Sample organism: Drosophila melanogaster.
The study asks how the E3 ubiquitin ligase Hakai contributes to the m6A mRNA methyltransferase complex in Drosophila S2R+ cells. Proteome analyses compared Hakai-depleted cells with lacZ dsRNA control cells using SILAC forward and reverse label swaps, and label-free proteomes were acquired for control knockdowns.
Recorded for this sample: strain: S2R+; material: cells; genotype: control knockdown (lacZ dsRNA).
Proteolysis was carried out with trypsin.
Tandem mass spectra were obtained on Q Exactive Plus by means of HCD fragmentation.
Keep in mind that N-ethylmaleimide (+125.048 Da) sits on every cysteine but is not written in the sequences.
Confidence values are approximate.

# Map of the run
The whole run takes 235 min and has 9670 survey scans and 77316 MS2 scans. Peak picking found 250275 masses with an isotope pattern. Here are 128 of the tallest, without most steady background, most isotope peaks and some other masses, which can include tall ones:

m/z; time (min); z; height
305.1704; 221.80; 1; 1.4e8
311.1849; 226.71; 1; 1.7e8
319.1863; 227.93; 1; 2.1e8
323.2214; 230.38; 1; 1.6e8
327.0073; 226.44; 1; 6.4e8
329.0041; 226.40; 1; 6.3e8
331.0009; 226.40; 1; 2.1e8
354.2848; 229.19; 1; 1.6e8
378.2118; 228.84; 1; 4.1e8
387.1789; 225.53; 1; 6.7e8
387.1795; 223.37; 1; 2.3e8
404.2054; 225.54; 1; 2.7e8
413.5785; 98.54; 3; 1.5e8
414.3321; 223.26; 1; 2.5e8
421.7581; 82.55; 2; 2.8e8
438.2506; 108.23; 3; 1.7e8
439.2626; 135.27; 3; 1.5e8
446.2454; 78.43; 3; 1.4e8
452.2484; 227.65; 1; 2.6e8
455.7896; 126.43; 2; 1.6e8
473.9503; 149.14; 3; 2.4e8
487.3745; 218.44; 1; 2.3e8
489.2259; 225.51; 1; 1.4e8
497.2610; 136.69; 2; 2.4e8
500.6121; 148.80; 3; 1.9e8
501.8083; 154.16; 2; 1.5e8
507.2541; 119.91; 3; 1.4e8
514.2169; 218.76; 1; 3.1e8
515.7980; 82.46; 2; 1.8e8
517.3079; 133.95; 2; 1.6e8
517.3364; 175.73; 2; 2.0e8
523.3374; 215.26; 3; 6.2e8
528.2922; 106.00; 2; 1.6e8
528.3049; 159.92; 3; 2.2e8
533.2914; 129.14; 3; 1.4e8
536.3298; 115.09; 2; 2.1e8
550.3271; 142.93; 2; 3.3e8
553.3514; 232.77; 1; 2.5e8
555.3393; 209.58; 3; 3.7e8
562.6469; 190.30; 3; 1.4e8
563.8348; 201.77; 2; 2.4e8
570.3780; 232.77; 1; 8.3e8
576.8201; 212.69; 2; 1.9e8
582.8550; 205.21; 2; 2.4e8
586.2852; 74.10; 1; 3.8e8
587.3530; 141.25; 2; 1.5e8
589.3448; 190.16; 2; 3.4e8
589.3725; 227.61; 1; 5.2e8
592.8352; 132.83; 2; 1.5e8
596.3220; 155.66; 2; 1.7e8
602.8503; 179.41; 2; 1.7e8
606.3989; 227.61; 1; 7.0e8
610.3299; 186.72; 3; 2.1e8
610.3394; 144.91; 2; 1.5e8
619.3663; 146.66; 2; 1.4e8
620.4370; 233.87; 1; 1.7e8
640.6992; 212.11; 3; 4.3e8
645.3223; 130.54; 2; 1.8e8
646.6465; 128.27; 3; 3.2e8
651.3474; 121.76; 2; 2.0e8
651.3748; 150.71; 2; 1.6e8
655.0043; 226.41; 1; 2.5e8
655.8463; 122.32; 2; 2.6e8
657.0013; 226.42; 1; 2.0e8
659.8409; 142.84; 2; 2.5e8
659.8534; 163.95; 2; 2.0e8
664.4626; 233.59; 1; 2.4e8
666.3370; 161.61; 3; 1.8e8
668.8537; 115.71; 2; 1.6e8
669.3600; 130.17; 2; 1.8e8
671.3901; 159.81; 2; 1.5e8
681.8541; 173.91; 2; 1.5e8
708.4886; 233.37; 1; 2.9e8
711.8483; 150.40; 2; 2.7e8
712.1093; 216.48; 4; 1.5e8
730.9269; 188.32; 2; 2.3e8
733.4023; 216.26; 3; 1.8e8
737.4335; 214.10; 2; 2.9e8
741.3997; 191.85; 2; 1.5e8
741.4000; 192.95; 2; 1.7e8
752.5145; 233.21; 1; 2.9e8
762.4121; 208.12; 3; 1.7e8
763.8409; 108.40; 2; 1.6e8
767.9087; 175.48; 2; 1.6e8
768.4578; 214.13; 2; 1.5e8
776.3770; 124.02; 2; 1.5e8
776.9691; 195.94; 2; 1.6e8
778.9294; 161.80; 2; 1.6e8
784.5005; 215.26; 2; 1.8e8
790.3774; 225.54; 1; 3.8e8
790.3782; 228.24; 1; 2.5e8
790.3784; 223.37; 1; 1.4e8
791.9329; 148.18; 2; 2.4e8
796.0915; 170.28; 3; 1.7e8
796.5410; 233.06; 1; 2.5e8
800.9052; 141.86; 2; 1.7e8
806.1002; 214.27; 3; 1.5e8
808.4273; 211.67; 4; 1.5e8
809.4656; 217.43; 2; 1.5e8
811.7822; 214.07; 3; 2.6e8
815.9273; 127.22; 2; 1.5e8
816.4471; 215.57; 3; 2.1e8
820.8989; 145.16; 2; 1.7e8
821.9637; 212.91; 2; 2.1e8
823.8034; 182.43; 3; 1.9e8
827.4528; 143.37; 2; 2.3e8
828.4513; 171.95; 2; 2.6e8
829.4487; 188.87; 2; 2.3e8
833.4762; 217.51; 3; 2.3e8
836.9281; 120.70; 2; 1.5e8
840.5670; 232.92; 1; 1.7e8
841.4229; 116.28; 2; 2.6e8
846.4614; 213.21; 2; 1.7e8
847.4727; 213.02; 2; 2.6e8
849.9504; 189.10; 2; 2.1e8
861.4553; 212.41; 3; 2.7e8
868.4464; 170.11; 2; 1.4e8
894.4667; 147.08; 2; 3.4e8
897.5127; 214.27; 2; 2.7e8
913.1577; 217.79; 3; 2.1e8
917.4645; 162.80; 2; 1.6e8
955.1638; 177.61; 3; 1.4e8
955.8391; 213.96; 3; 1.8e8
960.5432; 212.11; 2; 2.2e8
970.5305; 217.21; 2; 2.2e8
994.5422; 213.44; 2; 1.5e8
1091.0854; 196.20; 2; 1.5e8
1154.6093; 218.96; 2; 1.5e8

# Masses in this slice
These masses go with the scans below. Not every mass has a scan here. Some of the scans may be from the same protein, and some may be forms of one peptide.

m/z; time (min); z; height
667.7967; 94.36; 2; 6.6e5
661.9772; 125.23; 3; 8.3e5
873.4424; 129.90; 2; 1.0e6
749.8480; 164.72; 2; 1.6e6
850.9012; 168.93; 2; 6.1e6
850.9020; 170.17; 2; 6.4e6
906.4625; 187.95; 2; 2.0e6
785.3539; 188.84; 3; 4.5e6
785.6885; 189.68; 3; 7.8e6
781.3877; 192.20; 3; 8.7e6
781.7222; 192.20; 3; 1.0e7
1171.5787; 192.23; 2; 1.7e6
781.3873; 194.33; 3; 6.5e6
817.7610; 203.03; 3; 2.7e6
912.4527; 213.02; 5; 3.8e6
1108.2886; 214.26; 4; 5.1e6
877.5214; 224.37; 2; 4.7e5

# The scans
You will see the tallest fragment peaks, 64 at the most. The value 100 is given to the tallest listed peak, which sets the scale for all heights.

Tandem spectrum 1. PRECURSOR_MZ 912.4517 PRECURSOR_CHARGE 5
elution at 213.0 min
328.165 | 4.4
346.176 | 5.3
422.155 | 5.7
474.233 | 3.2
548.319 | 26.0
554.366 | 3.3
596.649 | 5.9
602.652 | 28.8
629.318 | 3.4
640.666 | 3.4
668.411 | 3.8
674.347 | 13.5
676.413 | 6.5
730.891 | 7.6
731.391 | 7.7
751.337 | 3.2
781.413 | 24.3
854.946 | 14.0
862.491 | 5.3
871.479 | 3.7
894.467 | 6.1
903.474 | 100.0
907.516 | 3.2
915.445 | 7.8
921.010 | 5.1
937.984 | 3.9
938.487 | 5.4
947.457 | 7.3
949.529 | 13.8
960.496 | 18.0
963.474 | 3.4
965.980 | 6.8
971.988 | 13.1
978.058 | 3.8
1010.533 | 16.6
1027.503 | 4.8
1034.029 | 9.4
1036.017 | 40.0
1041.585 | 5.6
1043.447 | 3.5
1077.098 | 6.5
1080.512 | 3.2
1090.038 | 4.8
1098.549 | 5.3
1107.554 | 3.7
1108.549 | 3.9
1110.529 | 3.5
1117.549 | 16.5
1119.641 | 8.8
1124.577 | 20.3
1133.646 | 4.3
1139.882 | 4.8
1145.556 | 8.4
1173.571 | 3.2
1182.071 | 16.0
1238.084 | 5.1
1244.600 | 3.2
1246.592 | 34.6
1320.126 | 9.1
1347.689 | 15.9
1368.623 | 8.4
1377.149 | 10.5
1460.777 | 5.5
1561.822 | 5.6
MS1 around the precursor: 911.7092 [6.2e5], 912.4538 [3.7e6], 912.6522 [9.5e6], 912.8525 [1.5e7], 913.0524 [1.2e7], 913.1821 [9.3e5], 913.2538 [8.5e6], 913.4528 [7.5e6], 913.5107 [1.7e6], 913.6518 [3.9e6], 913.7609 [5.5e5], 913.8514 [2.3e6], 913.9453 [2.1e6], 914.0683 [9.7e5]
Best candidate: KILQACEVNPVDEHQLQYEEFNPFTICGISWKPLYR
Match confidence: 0.99
What each peak is: 548.319 is y_4 | 676.413 is y_5 | 862.491 is y_6 | 949.529 is y_7 | 1119.641 is y_9 | 1347.689 is y_10 | 674.347 is y_10^2 | 1460.777 is y_11 | 730.891 is y_11^2 | 1561.822 is y_12 | 781.413 is y_12^2 | 854.946 is y_13^2 | 903.474 is y_14^2 | 602.652 is y_14^3 | 960.496 is y_15^2 | 640.666 is y_15^3 | 1034.029 is y_16^2 | 1098.549 is y_17^2 | 1244.600 is y_19^2 | 1145.556 is y_27^3 | 554.366 is b_5 | 1010.533 is b_8 | 1124.577 is b_9 | 915.445 is b_15^2 | 971.988 is b_16^2 | 1036.017 is b_17^2 | 1117.549 is b_18^2 | 1182.071 is b_19^2 | 1246.592 is b_20^2 | 1320.126 is b_21^2 | 1377.149 is b_22^2 | 894.467 is y_14-H2O^2 | 1090.038 is y_17-NH3^2 | 1107.554 is b_9-NH3 | 963.474 is b_16-NH3^2 | 1027.503 is b_17-NH3^2 | 1108.549 is b_18-H2O^2 | 1238.084 is b_20-NH3^2 | 1368.623 is b_22-NH3^2 | 328.165 is PFT-H2O internal | 346.176 is PFT internal | 422.155 is YEE internal | 731.391 is y_11^2 iso1

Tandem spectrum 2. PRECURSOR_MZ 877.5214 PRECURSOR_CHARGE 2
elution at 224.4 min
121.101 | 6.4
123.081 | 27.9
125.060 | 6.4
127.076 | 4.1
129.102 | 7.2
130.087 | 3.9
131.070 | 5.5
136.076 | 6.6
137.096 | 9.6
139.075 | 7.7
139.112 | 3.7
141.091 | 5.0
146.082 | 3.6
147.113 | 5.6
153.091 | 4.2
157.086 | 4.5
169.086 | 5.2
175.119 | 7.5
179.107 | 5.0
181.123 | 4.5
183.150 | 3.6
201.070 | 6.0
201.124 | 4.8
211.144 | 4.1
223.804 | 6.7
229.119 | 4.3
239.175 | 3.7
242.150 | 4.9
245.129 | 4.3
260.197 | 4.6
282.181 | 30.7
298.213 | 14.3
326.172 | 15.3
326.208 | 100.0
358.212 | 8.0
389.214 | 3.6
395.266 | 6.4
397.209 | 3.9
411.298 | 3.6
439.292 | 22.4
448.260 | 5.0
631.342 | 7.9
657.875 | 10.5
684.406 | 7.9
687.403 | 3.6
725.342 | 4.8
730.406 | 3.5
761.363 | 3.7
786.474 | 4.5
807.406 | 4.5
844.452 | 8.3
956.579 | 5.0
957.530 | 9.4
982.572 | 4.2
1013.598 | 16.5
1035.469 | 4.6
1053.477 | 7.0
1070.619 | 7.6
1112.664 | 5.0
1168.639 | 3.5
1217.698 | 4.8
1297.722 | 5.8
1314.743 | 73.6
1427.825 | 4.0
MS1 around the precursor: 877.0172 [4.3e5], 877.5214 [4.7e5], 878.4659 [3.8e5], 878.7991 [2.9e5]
Best candidate: no reliable match

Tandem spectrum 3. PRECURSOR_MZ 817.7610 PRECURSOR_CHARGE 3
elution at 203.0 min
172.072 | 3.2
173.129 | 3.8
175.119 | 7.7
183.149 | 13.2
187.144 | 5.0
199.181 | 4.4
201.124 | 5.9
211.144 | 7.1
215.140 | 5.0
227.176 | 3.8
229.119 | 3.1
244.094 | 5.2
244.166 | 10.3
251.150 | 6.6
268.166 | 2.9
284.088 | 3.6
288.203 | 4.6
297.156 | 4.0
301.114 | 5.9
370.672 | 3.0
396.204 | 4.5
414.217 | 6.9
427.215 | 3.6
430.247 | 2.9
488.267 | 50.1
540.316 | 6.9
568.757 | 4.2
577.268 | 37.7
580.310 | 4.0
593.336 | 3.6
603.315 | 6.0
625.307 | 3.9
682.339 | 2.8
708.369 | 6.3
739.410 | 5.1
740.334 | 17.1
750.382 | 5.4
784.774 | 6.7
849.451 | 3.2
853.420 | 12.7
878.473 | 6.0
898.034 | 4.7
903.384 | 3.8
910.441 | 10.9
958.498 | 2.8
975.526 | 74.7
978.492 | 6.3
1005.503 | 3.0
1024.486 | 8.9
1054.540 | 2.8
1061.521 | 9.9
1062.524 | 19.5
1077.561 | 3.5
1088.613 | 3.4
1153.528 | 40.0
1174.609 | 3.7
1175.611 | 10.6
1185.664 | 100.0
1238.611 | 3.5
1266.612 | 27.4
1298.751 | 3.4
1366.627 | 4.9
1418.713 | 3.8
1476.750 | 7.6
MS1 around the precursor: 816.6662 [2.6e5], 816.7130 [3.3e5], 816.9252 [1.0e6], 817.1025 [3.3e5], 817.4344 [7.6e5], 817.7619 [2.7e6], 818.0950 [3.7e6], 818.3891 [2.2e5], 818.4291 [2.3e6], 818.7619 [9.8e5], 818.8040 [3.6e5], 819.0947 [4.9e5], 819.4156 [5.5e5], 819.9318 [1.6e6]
Best candidate: HLYPNDLGNELPIPGIQYELR
Match confidence: 0.99
What each peak is: 175.119 is y_1 | 288.203 is y_2 | 580.310 is y_4 | 708.369 is y_5 | 878.473 is y_7 | 975.526 is y_8 | 488.267 is y_8^2 | 1088.613 is y_9 | 1185.664 is y_10 | 593.336 is y_10^2 | 1298.751 is y_11 | 251.150 is b_2 | 414.217 is b_3 | 625.307 is b_5 | 740.334 is b_6 | 370.672 is b_6^2 | 853.420 is b_7 | 427.215 is b_7^2 | 910.441 is b_8 | 1024.486 is b_9 | 1153.528 is b_10 | 577.268 is b_10^2 | 1266.612 is b_11 | 682.339 is b_12^2 | 1476.750 is b_13 | 958.498 is y_8-NH3 | 396.204 is b_3-H2O | 568.757 is b_10-NH3^2 | 1238.611 is a_11 | 172.072 is GN internal | 183.149 is LP-CO internal | 201.124 is DL-CO internal | 211.144 is LP internal | 229.119 is DL internal | 244.094 is NE internal | 268.166 is IPG internal | 301.114 is GNE internal
Further peaks fit a co-eluting peptide: LLEEAVEVFPDFPK, charge 2, m/z 816.93; its peaks: 227.176 is b_2 | 244.166 is y_2 | 603.315 is y_5 | 750.382 is y_6 | 849.451 is y_7 | 978.492 is y_8 | 1077.561 is y_9

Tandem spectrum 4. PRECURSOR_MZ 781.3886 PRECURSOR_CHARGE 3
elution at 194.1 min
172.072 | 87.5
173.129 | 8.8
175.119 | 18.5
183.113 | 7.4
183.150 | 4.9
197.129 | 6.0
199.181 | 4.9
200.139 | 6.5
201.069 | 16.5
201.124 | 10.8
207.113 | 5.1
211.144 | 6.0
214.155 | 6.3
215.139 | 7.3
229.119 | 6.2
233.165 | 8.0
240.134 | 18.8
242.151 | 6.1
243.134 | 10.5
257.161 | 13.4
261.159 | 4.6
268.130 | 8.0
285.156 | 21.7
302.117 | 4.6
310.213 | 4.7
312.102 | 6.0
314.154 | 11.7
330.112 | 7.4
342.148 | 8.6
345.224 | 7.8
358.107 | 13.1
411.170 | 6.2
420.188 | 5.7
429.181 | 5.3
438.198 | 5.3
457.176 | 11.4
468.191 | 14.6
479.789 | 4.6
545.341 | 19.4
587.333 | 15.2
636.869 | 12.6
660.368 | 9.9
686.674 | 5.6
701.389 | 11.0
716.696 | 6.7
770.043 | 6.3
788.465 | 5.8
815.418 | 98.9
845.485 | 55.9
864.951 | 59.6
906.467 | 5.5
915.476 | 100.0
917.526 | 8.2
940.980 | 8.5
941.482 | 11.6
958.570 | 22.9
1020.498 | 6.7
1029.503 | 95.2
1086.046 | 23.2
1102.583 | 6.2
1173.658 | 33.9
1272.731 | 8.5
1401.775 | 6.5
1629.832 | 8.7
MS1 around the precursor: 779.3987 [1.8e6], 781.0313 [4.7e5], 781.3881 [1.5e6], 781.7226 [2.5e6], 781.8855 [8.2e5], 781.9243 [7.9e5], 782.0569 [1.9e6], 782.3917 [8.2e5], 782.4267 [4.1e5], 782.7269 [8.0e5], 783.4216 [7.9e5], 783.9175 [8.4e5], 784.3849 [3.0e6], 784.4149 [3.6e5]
Best candidate: GNLCTVCEVSQIGKDSIGLR
Match confidence: 0.99
What each peak is: 175.119 is y_1 | 345.224 is y_3 | 545.341 is y_5 | 660.368 is y_6 | 788.465 is y_7 | 845.485 is y_8 | 958.570 is y_9 | 479.789 is y_9^2 | 1173.658 is y_11 | 587.333 is y_11^2 | 1272.731 is y_12 | 636.869 is y_12^2 | 1401.775 is y_13 | 701.389 is y_13^2 | 1629.832 is y_14 | 815.418 is y_14^2 | 864.951 is y_15^2 | 915.476 is y_16^2 | 1029.503 is y_17^2 | 686.674 is y_17^3 | 1086.046 is y_18^2 | 172.072 is b_2 | 285.156 is b_3 | 906.467 is y_16-H2O^2 | 1020.498 is y_17-H2O^2 | 268.130 is b_3-NH3 | 257.161 is a_3 | 173.129 is TV-CO internal | 183.113 is TV-H2O internal | 201.124 is TV internal | 214.155 is QI-CO internal | 229.119 is EV internal | 242.151 is QI internal | 302.117 is CT-CO internal | 312.102 is CT-H2O internal | 314.154 is LC-CO internal | 330.112 is CT internal | 342.148 is LC internal | 358.107 is CE internal | 411.170 is CTV-H2O internal | 429.181 is CTV internal | 457.176 is VCE internal

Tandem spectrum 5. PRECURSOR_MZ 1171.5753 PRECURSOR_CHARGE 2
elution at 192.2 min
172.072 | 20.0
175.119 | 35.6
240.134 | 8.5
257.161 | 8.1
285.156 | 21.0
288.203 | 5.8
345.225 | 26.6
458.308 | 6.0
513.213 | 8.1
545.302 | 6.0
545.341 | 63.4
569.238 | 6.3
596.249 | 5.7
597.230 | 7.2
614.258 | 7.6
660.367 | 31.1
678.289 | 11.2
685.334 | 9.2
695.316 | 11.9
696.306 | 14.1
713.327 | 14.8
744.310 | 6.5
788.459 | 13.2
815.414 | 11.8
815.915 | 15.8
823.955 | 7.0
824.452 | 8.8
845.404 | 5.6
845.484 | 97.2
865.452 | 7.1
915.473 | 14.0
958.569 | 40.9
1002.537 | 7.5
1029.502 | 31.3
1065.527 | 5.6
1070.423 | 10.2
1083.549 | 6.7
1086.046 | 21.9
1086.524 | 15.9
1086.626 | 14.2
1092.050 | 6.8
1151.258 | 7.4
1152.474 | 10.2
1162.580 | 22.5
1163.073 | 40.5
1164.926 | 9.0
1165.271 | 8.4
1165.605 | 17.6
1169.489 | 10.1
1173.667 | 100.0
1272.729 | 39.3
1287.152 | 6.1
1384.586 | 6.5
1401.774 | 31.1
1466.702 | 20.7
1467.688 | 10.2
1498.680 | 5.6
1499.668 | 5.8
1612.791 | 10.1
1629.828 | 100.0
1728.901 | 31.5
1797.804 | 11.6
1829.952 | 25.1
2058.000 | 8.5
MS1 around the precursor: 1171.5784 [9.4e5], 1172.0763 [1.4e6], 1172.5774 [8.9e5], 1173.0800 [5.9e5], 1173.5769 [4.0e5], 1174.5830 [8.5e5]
Same neutral mass as scan 4, at another charge, but 2 min earlier. Shared peaks include that scan's y_11, y_12, y_13, y_14, y_14^2, y_16^2, y_17^2 and y_18^2.
Best candidate: GNLCTVCEVSQIGKDSIGLR
Match confidence: 0.99
What each peak is: 175.119 is y_1 | 288.203 is y_2 | 345.225 is y_3 | 458.308 is y_4 | 545.341 is y_5 | 660.367 is y_6 | 788.459 is y_7 | 845.484 is y_8 | 958.569 is y_9 | 1086.626 is y_10 | 1173.667 is y_11 | 1272.729 is y_12 | 1401.774 is y_13 | 1629.828 is y_14 | 815.414 is y_14^2 | 1728.901 is y_15 | 1829.952 is y_16 | 915.473 is y_16^2 | 2058.000 is y_17 | 1029.502 is y_17^2 | 1086.046 is y_18^2 | 172.072 is b_2 | 285.156 is b_3 | 513.213 is b_4 | 614.258 is b_5 | 713.327 is b_6 | 1070.423 is b_8 | 1169.489 is b_9 | 1384.586 is b_11 | 1797.804 is b_15 | 1612.791 is y_14-NH3 | 596.249 is b_5-H2O | 597.230 is b_5-NH3 | 695.316 is b_6-H2O | 696.306 is b_6-NH3 | 1152.474 is b_9-NH3 | 257.161 is a_3 | 685.334 is a_6 | 1162.580 is precursor-H2O^2 | 1163.073 is precursor-NH3^2 | 815.915 is y_14^2 iso1

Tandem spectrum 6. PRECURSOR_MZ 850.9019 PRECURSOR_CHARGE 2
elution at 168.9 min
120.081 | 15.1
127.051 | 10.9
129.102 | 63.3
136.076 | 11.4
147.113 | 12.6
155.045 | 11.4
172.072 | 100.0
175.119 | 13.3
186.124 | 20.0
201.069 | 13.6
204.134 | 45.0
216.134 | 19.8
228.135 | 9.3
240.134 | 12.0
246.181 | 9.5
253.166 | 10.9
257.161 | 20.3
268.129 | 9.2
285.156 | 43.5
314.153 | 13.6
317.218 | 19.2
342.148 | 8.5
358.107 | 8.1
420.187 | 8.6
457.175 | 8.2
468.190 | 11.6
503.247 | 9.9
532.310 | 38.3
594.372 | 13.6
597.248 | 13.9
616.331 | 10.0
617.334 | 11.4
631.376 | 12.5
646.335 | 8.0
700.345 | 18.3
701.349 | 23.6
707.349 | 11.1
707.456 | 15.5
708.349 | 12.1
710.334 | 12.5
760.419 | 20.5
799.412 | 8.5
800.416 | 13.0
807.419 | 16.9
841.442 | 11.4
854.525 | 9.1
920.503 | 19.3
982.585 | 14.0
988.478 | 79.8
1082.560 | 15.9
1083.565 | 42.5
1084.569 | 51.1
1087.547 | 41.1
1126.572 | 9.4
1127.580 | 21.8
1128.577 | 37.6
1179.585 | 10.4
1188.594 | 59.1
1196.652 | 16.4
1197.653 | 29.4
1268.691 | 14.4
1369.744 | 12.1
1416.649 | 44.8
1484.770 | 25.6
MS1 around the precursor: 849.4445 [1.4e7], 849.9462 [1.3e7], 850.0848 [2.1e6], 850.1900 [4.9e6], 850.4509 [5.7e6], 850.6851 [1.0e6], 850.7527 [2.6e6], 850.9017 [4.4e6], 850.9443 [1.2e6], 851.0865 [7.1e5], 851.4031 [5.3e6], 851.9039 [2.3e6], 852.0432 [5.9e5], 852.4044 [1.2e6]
Compared with scan 5, the neutral mass is about 641.35 Da lighter. Recurring here: that scan's b_2 and b_3. Moved by the same mass: scan 5's y_7 to 147.113 (y_1 here), y_8 to 204.134 (y_2 here), y_9 to 317.218 (y_3 here), y_11 to 532.310 (y_5 here), y_12 to 631.376 (y_6 here).
Best candidate: GNLCTVCEVSQIGK
Match confidence: 0.99
What each peak is: 147.113 is y_1 | 204.134 is y_2 | 317.218 is y_3 | 532.310 is y_5 | 631.376 is y_6 | 760.419 is y_7 | 988.478 is y_8 | 1087.547 is y_9 | 1188.594 is y_10 | 1416.649 is y_11 | 172.072 is b_2 | 285.156 is b_3 | 129.102 is y_1-H2O | 186.124 is y_2-H2O | 155.045 is b_2-NH3 | 268.129 is b_3-NH3 | 257.161 is a_3 | 228.135 is NL internal | 314.153 is LC-CO internal | 342.148 is LC internal | 358.107 is CE internal | 457.175 is VCE internal

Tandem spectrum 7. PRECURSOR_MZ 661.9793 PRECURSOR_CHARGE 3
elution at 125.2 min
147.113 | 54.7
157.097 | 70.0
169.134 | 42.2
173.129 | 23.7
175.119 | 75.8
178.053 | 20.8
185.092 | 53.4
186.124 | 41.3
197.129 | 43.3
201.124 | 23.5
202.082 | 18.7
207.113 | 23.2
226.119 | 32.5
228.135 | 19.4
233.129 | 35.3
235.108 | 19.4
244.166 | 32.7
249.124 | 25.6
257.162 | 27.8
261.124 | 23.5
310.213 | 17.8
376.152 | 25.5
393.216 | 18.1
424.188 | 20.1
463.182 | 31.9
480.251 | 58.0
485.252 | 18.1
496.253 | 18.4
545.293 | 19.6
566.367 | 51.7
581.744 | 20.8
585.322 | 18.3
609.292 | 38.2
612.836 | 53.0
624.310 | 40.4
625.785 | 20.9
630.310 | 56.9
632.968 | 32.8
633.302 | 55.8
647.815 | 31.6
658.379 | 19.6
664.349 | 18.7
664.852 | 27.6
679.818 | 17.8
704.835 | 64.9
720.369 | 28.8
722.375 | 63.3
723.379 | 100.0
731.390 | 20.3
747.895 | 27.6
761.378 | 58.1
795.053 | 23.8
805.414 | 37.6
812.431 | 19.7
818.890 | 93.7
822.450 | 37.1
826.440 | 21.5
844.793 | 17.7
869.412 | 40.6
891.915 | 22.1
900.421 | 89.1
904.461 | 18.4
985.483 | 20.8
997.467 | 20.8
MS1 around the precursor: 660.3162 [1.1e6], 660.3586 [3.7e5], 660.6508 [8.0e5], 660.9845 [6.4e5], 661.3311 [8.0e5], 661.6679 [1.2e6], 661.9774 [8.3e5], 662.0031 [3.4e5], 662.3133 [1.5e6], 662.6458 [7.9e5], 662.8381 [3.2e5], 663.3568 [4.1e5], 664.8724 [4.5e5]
Best candidate: SPYDINGYDHVVQYSAR
Match confidence: 0.99
What each peak is: 175.119 is y_1 | 496.253 is y_4 | 624.310 is y_5 | 723.379 is y_6 | 822.450 is y_7 | 647.815 is y_11^2 | 704.835 is y_12^2 | 761.378 is y_13^2 | 818.890 is y_14^2 | 900.421 is y_15^2 | 632.968 is y_16^3 | 185.092 is b_2 | 463.182 is b_4 | 581.744 is b_10^2 | 805.414 is y_7-NH3 | 891.915 is y_15-NH3^2 | 157.097 is a_2 | 376.152 is PYD internal | 633.302 is y_16^3 iso1

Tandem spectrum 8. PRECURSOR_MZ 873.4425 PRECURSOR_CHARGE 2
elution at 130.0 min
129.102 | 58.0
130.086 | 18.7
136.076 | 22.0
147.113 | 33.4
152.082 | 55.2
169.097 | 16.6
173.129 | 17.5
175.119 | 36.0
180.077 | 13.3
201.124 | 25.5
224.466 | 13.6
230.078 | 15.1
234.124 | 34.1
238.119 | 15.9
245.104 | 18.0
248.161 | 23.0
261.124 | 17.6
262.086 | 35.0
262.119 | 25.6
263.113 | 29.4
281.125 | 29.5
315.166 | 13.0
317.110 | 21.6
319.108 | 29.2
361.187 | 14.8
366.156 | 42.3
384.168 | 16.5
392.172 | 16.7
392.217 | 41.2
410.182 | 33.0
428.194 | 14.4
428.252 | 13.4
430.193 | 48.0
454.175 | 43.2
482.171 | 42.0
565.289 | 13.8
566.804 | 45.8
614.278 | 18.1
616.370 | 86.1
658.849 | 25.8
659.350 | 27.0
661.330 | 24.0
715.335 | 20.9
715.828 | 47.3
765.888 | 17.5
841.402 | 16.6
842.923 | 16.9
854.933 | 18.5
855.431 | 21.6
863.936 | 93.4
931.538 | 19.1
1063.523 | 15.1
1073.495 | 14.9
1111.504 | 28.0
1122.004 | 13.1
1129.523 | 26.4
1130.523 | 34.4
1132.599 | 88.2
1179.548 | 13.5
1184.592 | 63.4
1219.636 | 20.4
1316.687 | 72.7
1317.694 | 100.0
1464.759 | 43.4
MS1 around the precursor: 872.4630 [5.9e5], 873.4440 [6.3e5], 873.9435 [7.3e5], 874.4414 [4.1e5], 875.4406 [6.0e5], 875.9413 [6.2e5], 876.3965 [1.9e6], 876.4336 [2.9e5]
Best candidate: LSNDPSPGYNIEQLAK
Match confidence: 0.90
What each peak is: 147.113 is y_1 | 1132.599 is y_10 | 566.804 is y_10^2 | 1219.636 is y_11 | 1316.687 is y_12 | 658.849 is y_12^2 | 201.124 is b_2 | 315.166 is b_3 | 430.193 is b_4 | 614.278 is b_6 | 129.102 is y_1-H2O | 130.086 is y_1-NH3 | 173.129 is a_2 | 317.110 is SND internal | 136.076 is Imm-Y | 659.350 is y_12^2 iso1 | 1317.694 is y_12 iso1

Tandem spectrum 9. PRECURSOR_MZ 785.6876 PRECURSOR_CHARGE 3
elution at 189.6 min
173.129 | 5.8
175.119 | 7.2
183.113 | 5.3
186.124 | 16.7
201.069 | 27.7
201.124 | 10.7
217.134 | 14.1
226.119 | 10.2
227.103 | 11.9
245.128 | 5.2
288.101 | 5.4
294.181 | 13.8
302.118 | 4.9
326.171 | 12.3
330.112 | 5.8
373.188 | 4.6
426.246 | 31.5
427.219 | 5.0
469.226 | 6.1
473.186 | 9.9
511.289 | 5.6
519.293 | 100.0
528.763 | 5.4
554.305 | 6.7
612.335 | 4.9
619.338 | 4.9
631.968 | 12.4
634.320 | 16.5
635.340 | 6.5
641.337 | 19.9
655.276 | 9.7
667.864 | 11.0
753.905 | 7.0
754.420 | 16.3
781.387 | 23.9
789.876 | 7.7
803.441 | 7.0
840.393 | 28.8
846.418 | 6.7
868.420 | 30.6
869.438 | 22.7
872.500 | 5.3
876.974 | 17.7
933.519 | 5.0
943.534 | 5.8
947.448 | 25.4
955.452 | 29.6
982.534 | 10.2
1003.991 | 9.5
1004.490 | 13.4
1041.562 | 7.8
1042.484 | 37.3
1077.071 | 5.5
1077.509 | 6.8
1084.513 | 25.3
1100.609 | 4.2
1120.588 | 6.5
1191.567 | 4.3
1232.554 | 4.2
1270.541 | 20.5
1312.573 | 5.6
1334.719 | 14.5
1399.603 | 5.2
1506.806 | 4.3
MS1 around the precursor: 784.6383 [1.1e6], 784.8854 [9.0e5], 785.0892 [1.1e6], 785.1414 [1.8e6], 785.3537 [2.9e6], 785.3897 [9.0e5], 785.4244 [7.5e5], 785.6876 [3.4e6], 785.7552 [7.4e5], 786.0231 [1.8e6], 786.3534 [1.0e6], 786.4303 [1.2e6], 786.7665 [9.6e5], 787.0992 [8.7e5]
Best candidate: GKPEVTCPFCSSSFDPQFK with an M+1 precursor
Match confidence: 0.99
What each peak is: 294.181 is y_2 | 519.293 is y_4 | 634.320 is y_5 | 781.387 is y_6 | 868.420 is y_7 | 955.452 is y_8 | 1042.484 is y_9 | 1270.541 is y_10 | 186.124 is b_2 | 511.289 is b_5 | 612.335 is b_6 | 840.393 is b_7 | 469.226 is b_8^2 | 1084.513 is b_9 | 1312.573 is b_10 | 1399.603 is b_11 | 173.129 is VT-CO internal | 183.113 is VT-H2O internal | 201.124 is VT internal | 217.134 is PF-CO internal | 226.119 is PQ internal | 227.103 is PE internal | 245.128 is PF internal | 302.118 is TC-CO internal | 326.171 is PEV internal | 330.112 is TC internal | 373.188 is PQF internal | 427.219 is PEVT internal | 473.186 is CPF internal | 655.276 is PEVTC internal

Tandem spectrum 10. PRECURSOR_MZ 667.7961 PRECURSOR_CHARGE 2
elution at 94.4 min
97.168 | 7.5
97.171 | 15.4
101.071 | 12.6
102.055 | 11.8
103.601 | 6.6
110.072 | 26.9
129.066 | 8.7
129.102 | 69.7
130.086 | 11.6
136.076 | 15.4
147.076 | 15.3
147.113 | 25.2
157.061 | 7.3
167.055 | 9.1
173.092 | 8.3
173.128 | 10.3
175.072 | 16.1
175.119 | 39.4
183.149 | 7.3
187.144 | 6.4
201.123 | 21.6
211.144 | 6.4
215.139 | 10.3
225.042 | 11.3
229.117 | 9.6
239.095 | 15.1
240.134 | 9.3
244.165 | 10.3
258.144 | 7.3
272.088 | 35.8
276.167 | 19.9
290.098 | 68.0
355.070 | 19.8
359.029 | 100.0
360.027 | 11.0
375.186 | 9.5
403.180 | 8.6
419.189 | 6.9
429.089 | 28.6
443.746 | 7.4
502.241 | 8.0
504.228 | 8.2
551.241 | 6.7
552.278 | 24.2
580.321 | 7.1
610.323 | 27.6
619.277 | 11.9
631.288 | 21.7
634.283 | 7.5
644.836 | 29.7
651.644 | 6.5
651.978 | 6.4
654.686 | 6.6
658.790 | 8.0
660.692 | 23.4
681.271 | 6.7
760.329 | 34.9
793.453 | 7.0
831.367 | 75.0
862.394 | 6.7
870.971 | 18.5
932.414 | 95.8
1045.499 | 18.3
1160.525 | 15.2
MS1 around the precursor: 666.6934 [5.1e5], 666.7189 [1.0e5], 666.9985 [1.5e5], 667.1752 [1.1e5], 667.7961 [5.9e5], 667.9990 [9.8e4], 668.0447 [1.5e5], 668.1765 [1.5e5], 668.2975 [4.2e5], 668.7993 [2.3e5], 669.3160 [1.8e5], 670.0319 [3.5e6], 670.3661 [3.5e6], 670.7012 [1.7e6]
Best candidate: SSDLTAEECVR
Match confidence: 0.99
What each peak is: 175.119 is y_1 | 502.241 is y_3 | 631.288 is y_4 | 760.329 is y_5 | 831.367 is y_6 | 932.414 is y_7 | 1045.499 is y_8 | 1160.525 is y_9 | 175.072 is b_2 | 290.098 is b_3 | 403.180 is b_4 | 504.228 is b_5 | 157.061 is b_2-H2O | 272.088 is b_3-H2O | 147.076 is a_2 | 375.186 is a_4 | 658.790 is precursor-H2O^2 | 102.055 is Imm-E

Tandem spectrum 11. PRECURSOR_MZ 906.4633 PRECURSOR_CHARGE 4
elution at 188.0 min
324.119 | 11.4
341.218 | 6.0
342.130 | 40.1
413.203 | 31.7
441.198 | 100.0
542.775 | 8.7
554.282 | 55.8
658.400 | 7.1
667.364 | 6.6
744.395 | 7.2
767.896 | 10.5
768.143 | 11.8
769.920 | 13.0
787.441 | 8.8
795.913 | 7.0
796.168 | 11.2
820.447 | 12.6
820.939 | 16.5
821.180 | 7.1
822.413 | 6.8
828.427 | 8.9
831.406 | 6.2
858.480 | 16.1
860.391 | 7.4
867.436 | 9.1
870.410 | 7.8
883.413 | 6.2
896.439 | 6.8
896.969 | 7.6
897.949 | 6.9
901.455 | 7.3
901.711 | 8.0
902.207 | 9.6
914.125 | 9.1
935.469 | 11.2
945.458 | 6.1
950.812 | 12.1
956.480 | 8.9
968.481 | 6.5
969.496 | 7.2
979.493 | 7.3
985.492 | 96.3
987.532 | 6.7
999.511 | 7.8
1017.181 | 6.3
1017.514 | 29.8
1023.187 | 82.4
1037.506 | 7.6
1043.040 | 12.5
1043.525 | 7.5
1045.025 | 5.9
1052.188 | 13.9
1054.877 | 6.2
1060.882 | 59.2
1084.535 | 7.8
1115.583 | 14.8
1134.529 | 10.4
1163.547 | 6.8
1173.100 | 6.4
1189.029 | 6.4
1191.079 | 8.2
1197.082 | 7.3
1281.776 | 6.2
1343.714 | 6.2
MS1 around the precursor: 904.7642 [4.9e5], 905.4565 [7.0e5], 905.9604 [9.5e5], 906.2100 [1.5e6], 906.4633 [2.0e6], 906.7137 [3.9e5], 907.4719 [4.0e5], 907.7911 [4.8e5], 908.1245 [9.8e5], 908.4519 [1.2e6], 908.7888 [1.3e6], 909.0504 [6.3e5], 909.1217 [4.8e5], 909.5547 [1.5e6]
Best candidate: unknown

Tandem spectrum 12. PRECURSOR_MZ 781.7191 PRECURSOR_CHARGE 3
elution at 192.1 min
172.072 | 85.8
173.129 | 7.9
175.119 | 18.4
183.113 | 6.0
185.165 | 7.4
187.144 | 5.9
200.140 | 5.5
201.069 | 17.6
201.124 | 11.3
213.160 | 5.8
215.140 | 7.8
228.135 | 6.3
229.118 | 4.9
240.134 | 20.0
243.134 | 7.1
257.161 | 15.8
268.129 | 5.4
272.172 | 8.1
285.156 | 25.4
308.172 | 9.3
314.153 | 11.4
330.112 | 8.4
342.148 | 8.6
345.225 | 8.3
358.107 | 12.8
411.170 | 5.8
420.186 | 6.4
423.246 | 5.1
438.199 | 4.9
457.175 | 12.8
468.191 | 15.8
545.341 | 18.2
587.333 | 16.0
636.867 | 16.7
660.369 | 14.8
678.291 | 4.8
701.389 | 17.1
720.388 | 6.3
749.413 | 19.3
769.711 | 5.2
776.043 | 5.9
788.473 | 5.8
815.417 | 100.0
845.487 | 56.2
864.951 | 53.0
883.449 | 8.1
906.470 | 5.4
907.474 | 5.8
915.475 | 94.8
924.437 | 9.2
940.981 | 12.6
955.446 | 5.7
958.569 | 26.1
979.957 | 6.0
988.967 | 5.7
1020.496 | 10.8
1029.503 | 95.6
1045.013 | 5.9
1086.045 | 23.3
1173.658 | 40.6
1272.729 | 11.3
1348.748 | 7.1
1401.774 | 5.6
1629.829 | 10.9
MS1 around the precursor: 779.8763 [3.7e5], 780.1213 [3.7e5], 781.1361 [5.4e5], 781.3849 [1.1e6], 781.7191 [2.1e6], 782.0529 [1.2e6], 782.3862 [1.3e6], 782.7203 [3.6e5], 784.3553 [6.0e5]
Best candidate: GNLCTVCEVSQIGKDSIGLR with an M+1 precursor
Match confidence: 0.99
What each peak is: 175.119 is y_1 | 345.225 is y_3 | 545.341 is y_5 | 660.369 is y_6 | 845.487 is y_8 | 423.246 is y_8^2 | 958.569 is y_9 | 1173.658 is y_11 | 587.333 is y_11^2 | 1272.729 is y_12 | 636.867 is y_12^2 | 1401.774 is y_13 | 701.389 is y_13^2 | 1629.829 is y_14 | 815.417 is y_14^2 | 864.951 is y_15^2 | 915.475 is y_16^2 | 1029.503 is y_17^2 | 1086.045 is y_18^2 | 172.072 is b_2 | 285.156 is b_3 | 906.470 is y_16-H2O^2 | 1020.496 is y_17-H2O^2 | 268.129 is b_3-NH3 | 257.161 is a_3 | 173.129 is TV-CO internal | 183.113 is TV-H2O internal | 200.140 is NL-CO internal | 201.124 is TV internal | 228.135 is NL internal | 229.118 is EV internal | 314.153 is LC-CO internal | 330.112 is CT internal | 342.148 is LC internal | 358.107 is CE internal | 457.175 is VCE internal

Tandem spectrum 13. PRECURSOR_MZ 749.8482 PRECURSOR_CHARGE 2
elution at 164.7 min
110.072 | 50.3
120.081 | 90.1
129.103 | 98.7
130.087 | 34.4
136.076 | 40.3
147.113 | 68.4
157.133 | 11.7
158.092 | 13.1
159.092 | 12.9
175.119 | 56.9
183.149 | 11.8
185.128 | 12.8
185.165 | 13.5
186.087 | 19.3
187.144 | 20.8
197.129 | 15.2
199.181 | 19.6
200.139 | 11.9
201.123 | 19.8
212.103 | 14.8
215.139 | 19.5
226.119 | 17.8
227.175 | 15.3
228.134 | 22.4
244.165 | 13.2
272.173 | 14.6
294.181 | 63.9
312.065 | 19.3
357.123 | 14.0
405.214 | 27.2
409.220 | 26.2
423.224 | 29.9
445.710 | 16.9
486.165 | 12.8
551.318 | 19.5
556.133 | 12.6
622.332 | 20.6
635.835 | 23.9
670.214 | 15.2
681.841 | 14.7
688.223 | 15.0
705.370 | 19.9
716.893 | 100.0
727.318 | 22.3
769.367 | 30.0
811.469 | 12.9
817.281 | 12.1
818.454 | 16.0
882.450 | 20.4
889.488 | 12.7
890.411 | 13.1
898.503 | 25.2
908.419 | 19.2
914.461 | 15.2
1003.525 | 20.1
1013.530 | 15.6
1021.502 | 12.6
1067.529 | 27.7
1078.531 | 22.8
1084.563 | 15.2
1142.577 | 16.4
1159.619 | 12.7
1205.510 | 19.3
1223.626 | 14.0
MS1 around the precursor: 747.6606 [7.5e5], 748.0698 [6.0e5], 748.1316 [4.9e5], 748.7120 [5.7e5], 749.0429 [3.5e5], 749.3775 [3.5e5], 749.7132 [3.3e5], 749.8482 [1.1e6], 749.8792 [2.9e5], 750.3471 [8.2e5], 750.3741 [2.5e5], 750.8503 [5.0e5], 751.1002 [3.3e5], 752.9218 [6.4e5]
Best candidate: CQEDSFLKEFK
Match confidence: 0.99
What each peak is: 147.113 is y_1 | 294.181 is y_2 | 423.224 is y_3 | 551.318 is y_4 | 811.469 is y_6 | 898.503 is y_7 | 1013.530 is y_8 | 1142.577 is y_9 | 357.123 is b_2 | 486.165 is b_3 | 688.223 is b_5 | 1205.510 is b_9 | 129.103 is y_1-H2O | 130.087 is y_1-NH3 | 405.214 is y_3-H2O | 670.214 is b_5-H2O | 817.281 is b_6-H2O | 120.081 is Imm-F

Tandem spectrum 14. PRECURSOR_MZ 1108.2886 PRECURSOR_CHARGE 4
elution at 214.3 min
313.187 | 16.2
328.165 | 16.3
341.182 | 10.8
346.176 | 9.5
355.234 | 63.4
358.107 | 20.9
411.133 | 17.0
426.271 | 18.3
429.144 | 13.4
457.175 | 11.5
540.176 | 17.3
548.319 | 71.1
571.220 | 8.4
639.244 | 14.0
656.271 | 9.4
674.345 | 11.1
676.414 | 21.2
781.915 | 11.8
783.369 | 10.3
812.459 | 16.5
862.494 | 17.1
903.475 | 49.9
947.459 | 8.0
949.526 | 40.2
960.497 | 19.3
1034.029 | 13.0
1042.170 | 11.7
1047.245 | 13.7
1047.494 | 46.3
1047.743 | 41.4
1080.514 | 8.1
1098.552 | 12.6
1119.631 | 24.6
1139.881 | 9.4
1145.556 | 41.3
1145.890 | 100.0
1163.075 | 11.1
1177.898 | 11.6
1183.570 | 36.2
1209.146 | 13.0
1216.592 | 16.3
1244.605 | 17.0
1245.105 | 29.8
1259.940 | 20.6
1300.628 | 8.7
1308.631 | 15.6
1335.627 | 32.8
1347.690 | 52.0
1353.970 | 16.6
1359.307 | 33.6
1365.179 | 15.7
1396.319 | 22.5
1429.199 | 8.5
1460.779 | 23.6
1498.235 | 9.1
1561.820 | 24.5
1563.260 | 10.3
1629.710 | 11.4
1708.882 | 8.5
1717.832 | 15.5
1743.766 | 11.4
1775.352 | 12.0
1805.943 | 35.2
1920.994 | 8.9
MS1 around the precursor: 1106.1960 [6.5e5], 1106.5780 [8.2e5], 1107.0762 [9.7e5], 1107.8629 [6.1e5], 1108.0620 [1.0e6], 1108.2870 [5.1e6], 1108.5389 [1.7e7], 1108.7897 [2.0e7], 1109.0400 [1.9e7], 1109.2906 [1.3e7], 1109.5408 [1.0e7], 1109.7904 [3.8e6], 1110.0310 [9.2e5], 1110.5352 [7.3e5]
Compared with scan 1, the neutral mass is about 128.10 Da lighter. Recurring here: scan 1's y_11, y_12, y_14^2, y_15^2, y_16^2, y_17^2, y_19^2 and y_27^3. Moved by the same mass: that scan's b_5 to 426.271 (b_4 here).
Best candidate: ILQACEVNPVDEHQLQYEEFNPFTICGISWKPLYR
Match confidence: 0.99
What each peak is: 548.319 is y_4 | 676.414 is y_5 | 862.494 is y_6 | 949.526 is y_7 | 1119.631 is y_9 | 1347.690 is y_10 | 674.345 is y_10^2 | 1460.779 is y_11 | 1561.820 is y_12 | 1708.882 is y_13 | 1805.943 is y_14 | 903.475 is y_14^2 | 960.497 is y_15^2 | 1034.029 is y_16^2 | 1098.552 is y_17^2 | 1163.075 is y_18^2 | 1244.605 is y_19^2 | 1308.631 is y_20^2 | 1365.179 is y_21^2 | 1429.199 is y_22^2 | 1717.832 is y_27^2 | 1145.556 is y_27^3 | 1183.570 is y_28^3 | 1216.592 is y_29^3 | 1335.627 is y_31^3 | 1359.307 is y_32^3 | 355.234 is b_3 | 426.271 is b_4 | 783.369 is b_6 | 313.187 is LQA internal | 328.165 is PFT-H2O internal | 346.176 is PFT internal | 358.107 is CE internal | 411.133 is ACE-H2O internal | 429.144 is ACE internal | 457.175 is CEV internal | 571.220 is CEVN internal | 1145.890 is y_27^3 iso1 | 1245.105 is y_19^2 iso1

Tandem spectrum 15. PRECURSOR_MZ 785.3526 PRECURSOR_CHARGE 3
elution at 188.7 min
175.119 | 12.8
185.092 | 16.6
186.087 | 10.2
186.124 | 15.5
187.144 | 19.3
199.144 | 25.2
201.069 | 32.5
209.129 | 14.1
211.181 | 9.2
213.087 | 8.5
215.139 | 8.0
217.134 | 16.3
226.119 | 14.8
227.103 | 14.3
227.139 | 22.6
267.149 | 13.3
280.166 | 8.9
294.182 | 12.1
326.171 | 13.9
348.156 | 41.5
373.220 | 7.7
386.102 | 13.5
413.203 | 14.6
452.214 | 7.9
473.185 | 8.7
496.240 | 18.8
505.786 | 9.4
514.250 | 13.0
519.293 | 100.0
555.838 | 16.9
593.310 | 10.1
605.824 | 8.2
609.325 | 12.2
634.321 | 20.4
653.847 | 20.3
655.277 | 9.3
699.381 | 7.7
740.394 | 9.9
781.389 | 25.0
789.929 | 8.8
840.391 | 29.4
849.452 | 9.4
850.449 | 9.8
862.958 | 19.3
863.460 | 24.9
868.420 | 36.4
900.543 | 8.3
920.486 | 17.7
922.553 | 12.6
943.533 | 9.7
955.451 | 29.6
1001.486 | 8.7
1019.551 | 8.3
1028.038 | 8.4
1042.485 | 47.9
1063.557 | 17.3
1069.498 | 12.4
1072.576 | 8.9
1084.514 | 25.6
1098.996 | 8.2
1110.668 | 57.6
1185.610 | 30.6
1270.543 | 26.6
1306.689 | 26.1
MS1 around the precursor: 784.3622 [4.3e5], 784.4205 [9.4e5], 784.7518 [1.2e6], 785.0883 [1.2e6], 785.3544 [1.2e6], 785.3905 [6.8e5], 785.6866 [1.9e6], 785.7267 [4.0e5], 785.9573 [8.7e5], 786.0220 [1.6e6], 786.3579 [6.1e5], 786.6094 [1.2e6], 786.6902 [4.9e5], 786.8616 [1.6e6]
Best candidate: GKPEVTCPFCSSSFDPQFK
Match confidence: 0.99
What each peak is: 294.182 is y_2 | 519.293 is y_4 | 634.321 is y_5 | 781.389 is y_6 | 868.420 is y_7 | 955.451 is y_8 | 1042.485 is y_9 | 1270.543 is y_10 | 186.124 is b_2 | 840.391 is b_7 | 1084.514 is b_9 | 326.171 is PEV internal | 473.185 is CPF internal | 655.277 is PEVTC internal

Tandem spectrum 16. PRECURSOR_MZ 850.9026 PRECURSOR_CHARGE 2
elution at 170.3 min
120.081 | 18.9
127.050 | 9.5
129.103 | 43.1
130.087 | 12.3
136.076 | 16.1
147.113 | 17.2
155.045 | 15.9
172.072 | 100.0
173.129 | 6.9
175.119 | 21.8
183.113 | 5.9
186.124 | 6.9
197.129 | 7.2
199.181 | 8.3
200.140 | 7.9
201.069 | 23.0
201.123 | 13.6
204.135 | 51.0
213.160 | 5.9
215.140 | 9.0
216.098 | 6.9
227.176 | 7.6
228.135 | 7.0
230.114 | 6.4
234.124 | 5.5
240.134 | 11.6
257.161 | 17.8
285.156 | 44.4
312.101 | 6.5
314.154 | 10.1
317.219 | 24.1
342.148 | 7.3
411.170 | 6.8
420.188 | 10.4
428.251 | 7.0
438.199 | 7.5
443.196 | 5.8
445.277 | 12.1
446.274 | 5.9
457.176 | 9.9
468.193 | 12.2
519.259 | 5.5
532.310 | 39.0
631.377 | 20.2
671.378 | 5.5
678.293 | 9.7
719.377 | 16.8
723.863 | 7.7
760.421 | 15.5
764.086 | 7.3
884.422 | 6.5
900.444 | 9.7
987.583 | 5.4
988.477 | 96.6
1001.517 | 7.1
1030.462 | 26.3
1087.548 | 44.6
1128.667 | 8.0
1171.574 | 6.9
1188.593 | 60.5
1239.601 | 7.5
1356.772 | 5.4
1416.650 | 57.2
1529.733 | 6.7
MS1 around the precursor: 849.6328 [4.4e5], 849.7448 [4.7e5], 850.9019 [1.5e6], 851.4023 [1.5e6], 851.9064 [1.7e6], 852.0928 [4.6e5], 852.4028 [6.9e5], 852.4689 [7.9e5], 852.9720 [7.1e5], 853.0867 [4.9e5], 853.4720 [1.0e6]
Same precursor as scan 6. Recurring here: scan 6's y_3, y_5, y_6, y_7, y_8, y_9, y_10 and y_11.
Best candidate: GNLCTVCEVSQIGK
Match confidence: 0.99
What each peak is: 147.113 is y_1 | 204.135 is y_2 | 317.219 is y_3 | 445.277 is y_4 | 532.310 is y_5 | 631.377 is y_6 | 760.421 is y_7 | 988.477 is y_8 | 1087.548 is y_9 | 1188.593 is y_10 | 1416.650 is y_11 | 1529.733 is y_12 | 172.072 is b_2 | 285.156 is b_3 | 129.103 is y_1-H2O | 130.087 is y_1-NH3 | 186.124 is y_2-H2O | 428.251 is y_4-NH3 | 1171.574 is y_10-NH3 | 155.045 is b_2-NH3 | 257.161 is a_3 | 173.129 is TV-CO internal | 183.113 is TV-H2O internal | 200.140 is NL-CO internal | 201.123 is TV internal | 216.098 is SQ internal | 228.135 is NL internal | 314.154 is LC-CO internal | 342.148 is LC internal | 443.196 is LCT internal | 457.176 is VCE internal

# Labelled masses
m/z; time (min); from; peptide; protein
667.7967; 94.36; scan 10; SSDLTAEECVR; thoc5
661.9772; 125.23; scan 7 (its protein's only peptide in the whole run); SPYDINGYDHVVQYSAR; Topors (rests on one peptide)
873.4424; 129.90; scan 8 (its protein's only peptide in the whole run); LSNDPSPGYNIEQLAK; Tcs3 (rests on one peptide)
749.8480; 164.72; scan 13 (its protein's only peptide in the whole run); CQEDSFLKEFK; anon-EST:Posey113 (rests on one peptide)
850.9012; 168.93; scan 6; GNLCTVCEVSQIGK; alphaCOP
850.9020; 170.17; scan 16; GNLCTVCEVSQIGK; alphaCOP
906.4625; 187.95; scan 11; unlabelled; -
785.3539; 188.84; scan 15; GKPEVTCPFCSSSFDPQFK; alphaCOP
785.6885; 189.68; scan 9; GKPEVTCPFCSSSFDPQFK with an M+1 precursor; alphaCOP
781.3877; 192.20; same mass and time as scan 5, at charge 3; GNLCTVCEVSQIGKDSIGLR; alphaCOP
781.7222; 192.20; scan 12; GNLCTVCEVSQIGKDSIGLR with an M+1 precursor; alphaCOP
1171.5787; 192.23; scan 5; GNLCTVCEVSQIGKDSIGLR; alphaCOP
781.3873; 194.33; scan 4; GNLCTVCEVSQIGKDSIGLR; alphaCOP
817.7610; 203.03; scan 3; HLYPNDLGNELPIPGIQYELR; thoc5
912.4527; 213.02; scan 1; KILQACEVNPVDEHQLQYEEFNPFTICGISWKPLYR; alphaCOP
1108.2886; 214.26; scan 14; ILQACEVNPVDEHQLQYEEFNPFTICGISWKPLYR; alphaCOP
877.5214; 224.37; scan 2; unlabelled; -

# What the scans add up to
- Scans 1, 4, 5, 6, 9, 12, 14, 15 and 16: 5 peptides of Coatomer subunit alpha (alphaCOP, Q9W0B8). These scans cover residues 1153-1227 of its 1234 residues.
- Scans 3 and 10: 2 peptides of THO complex subunit 5 (thoc5, Q9W1F4). These scans cover residues 339-370 of its 616 residues.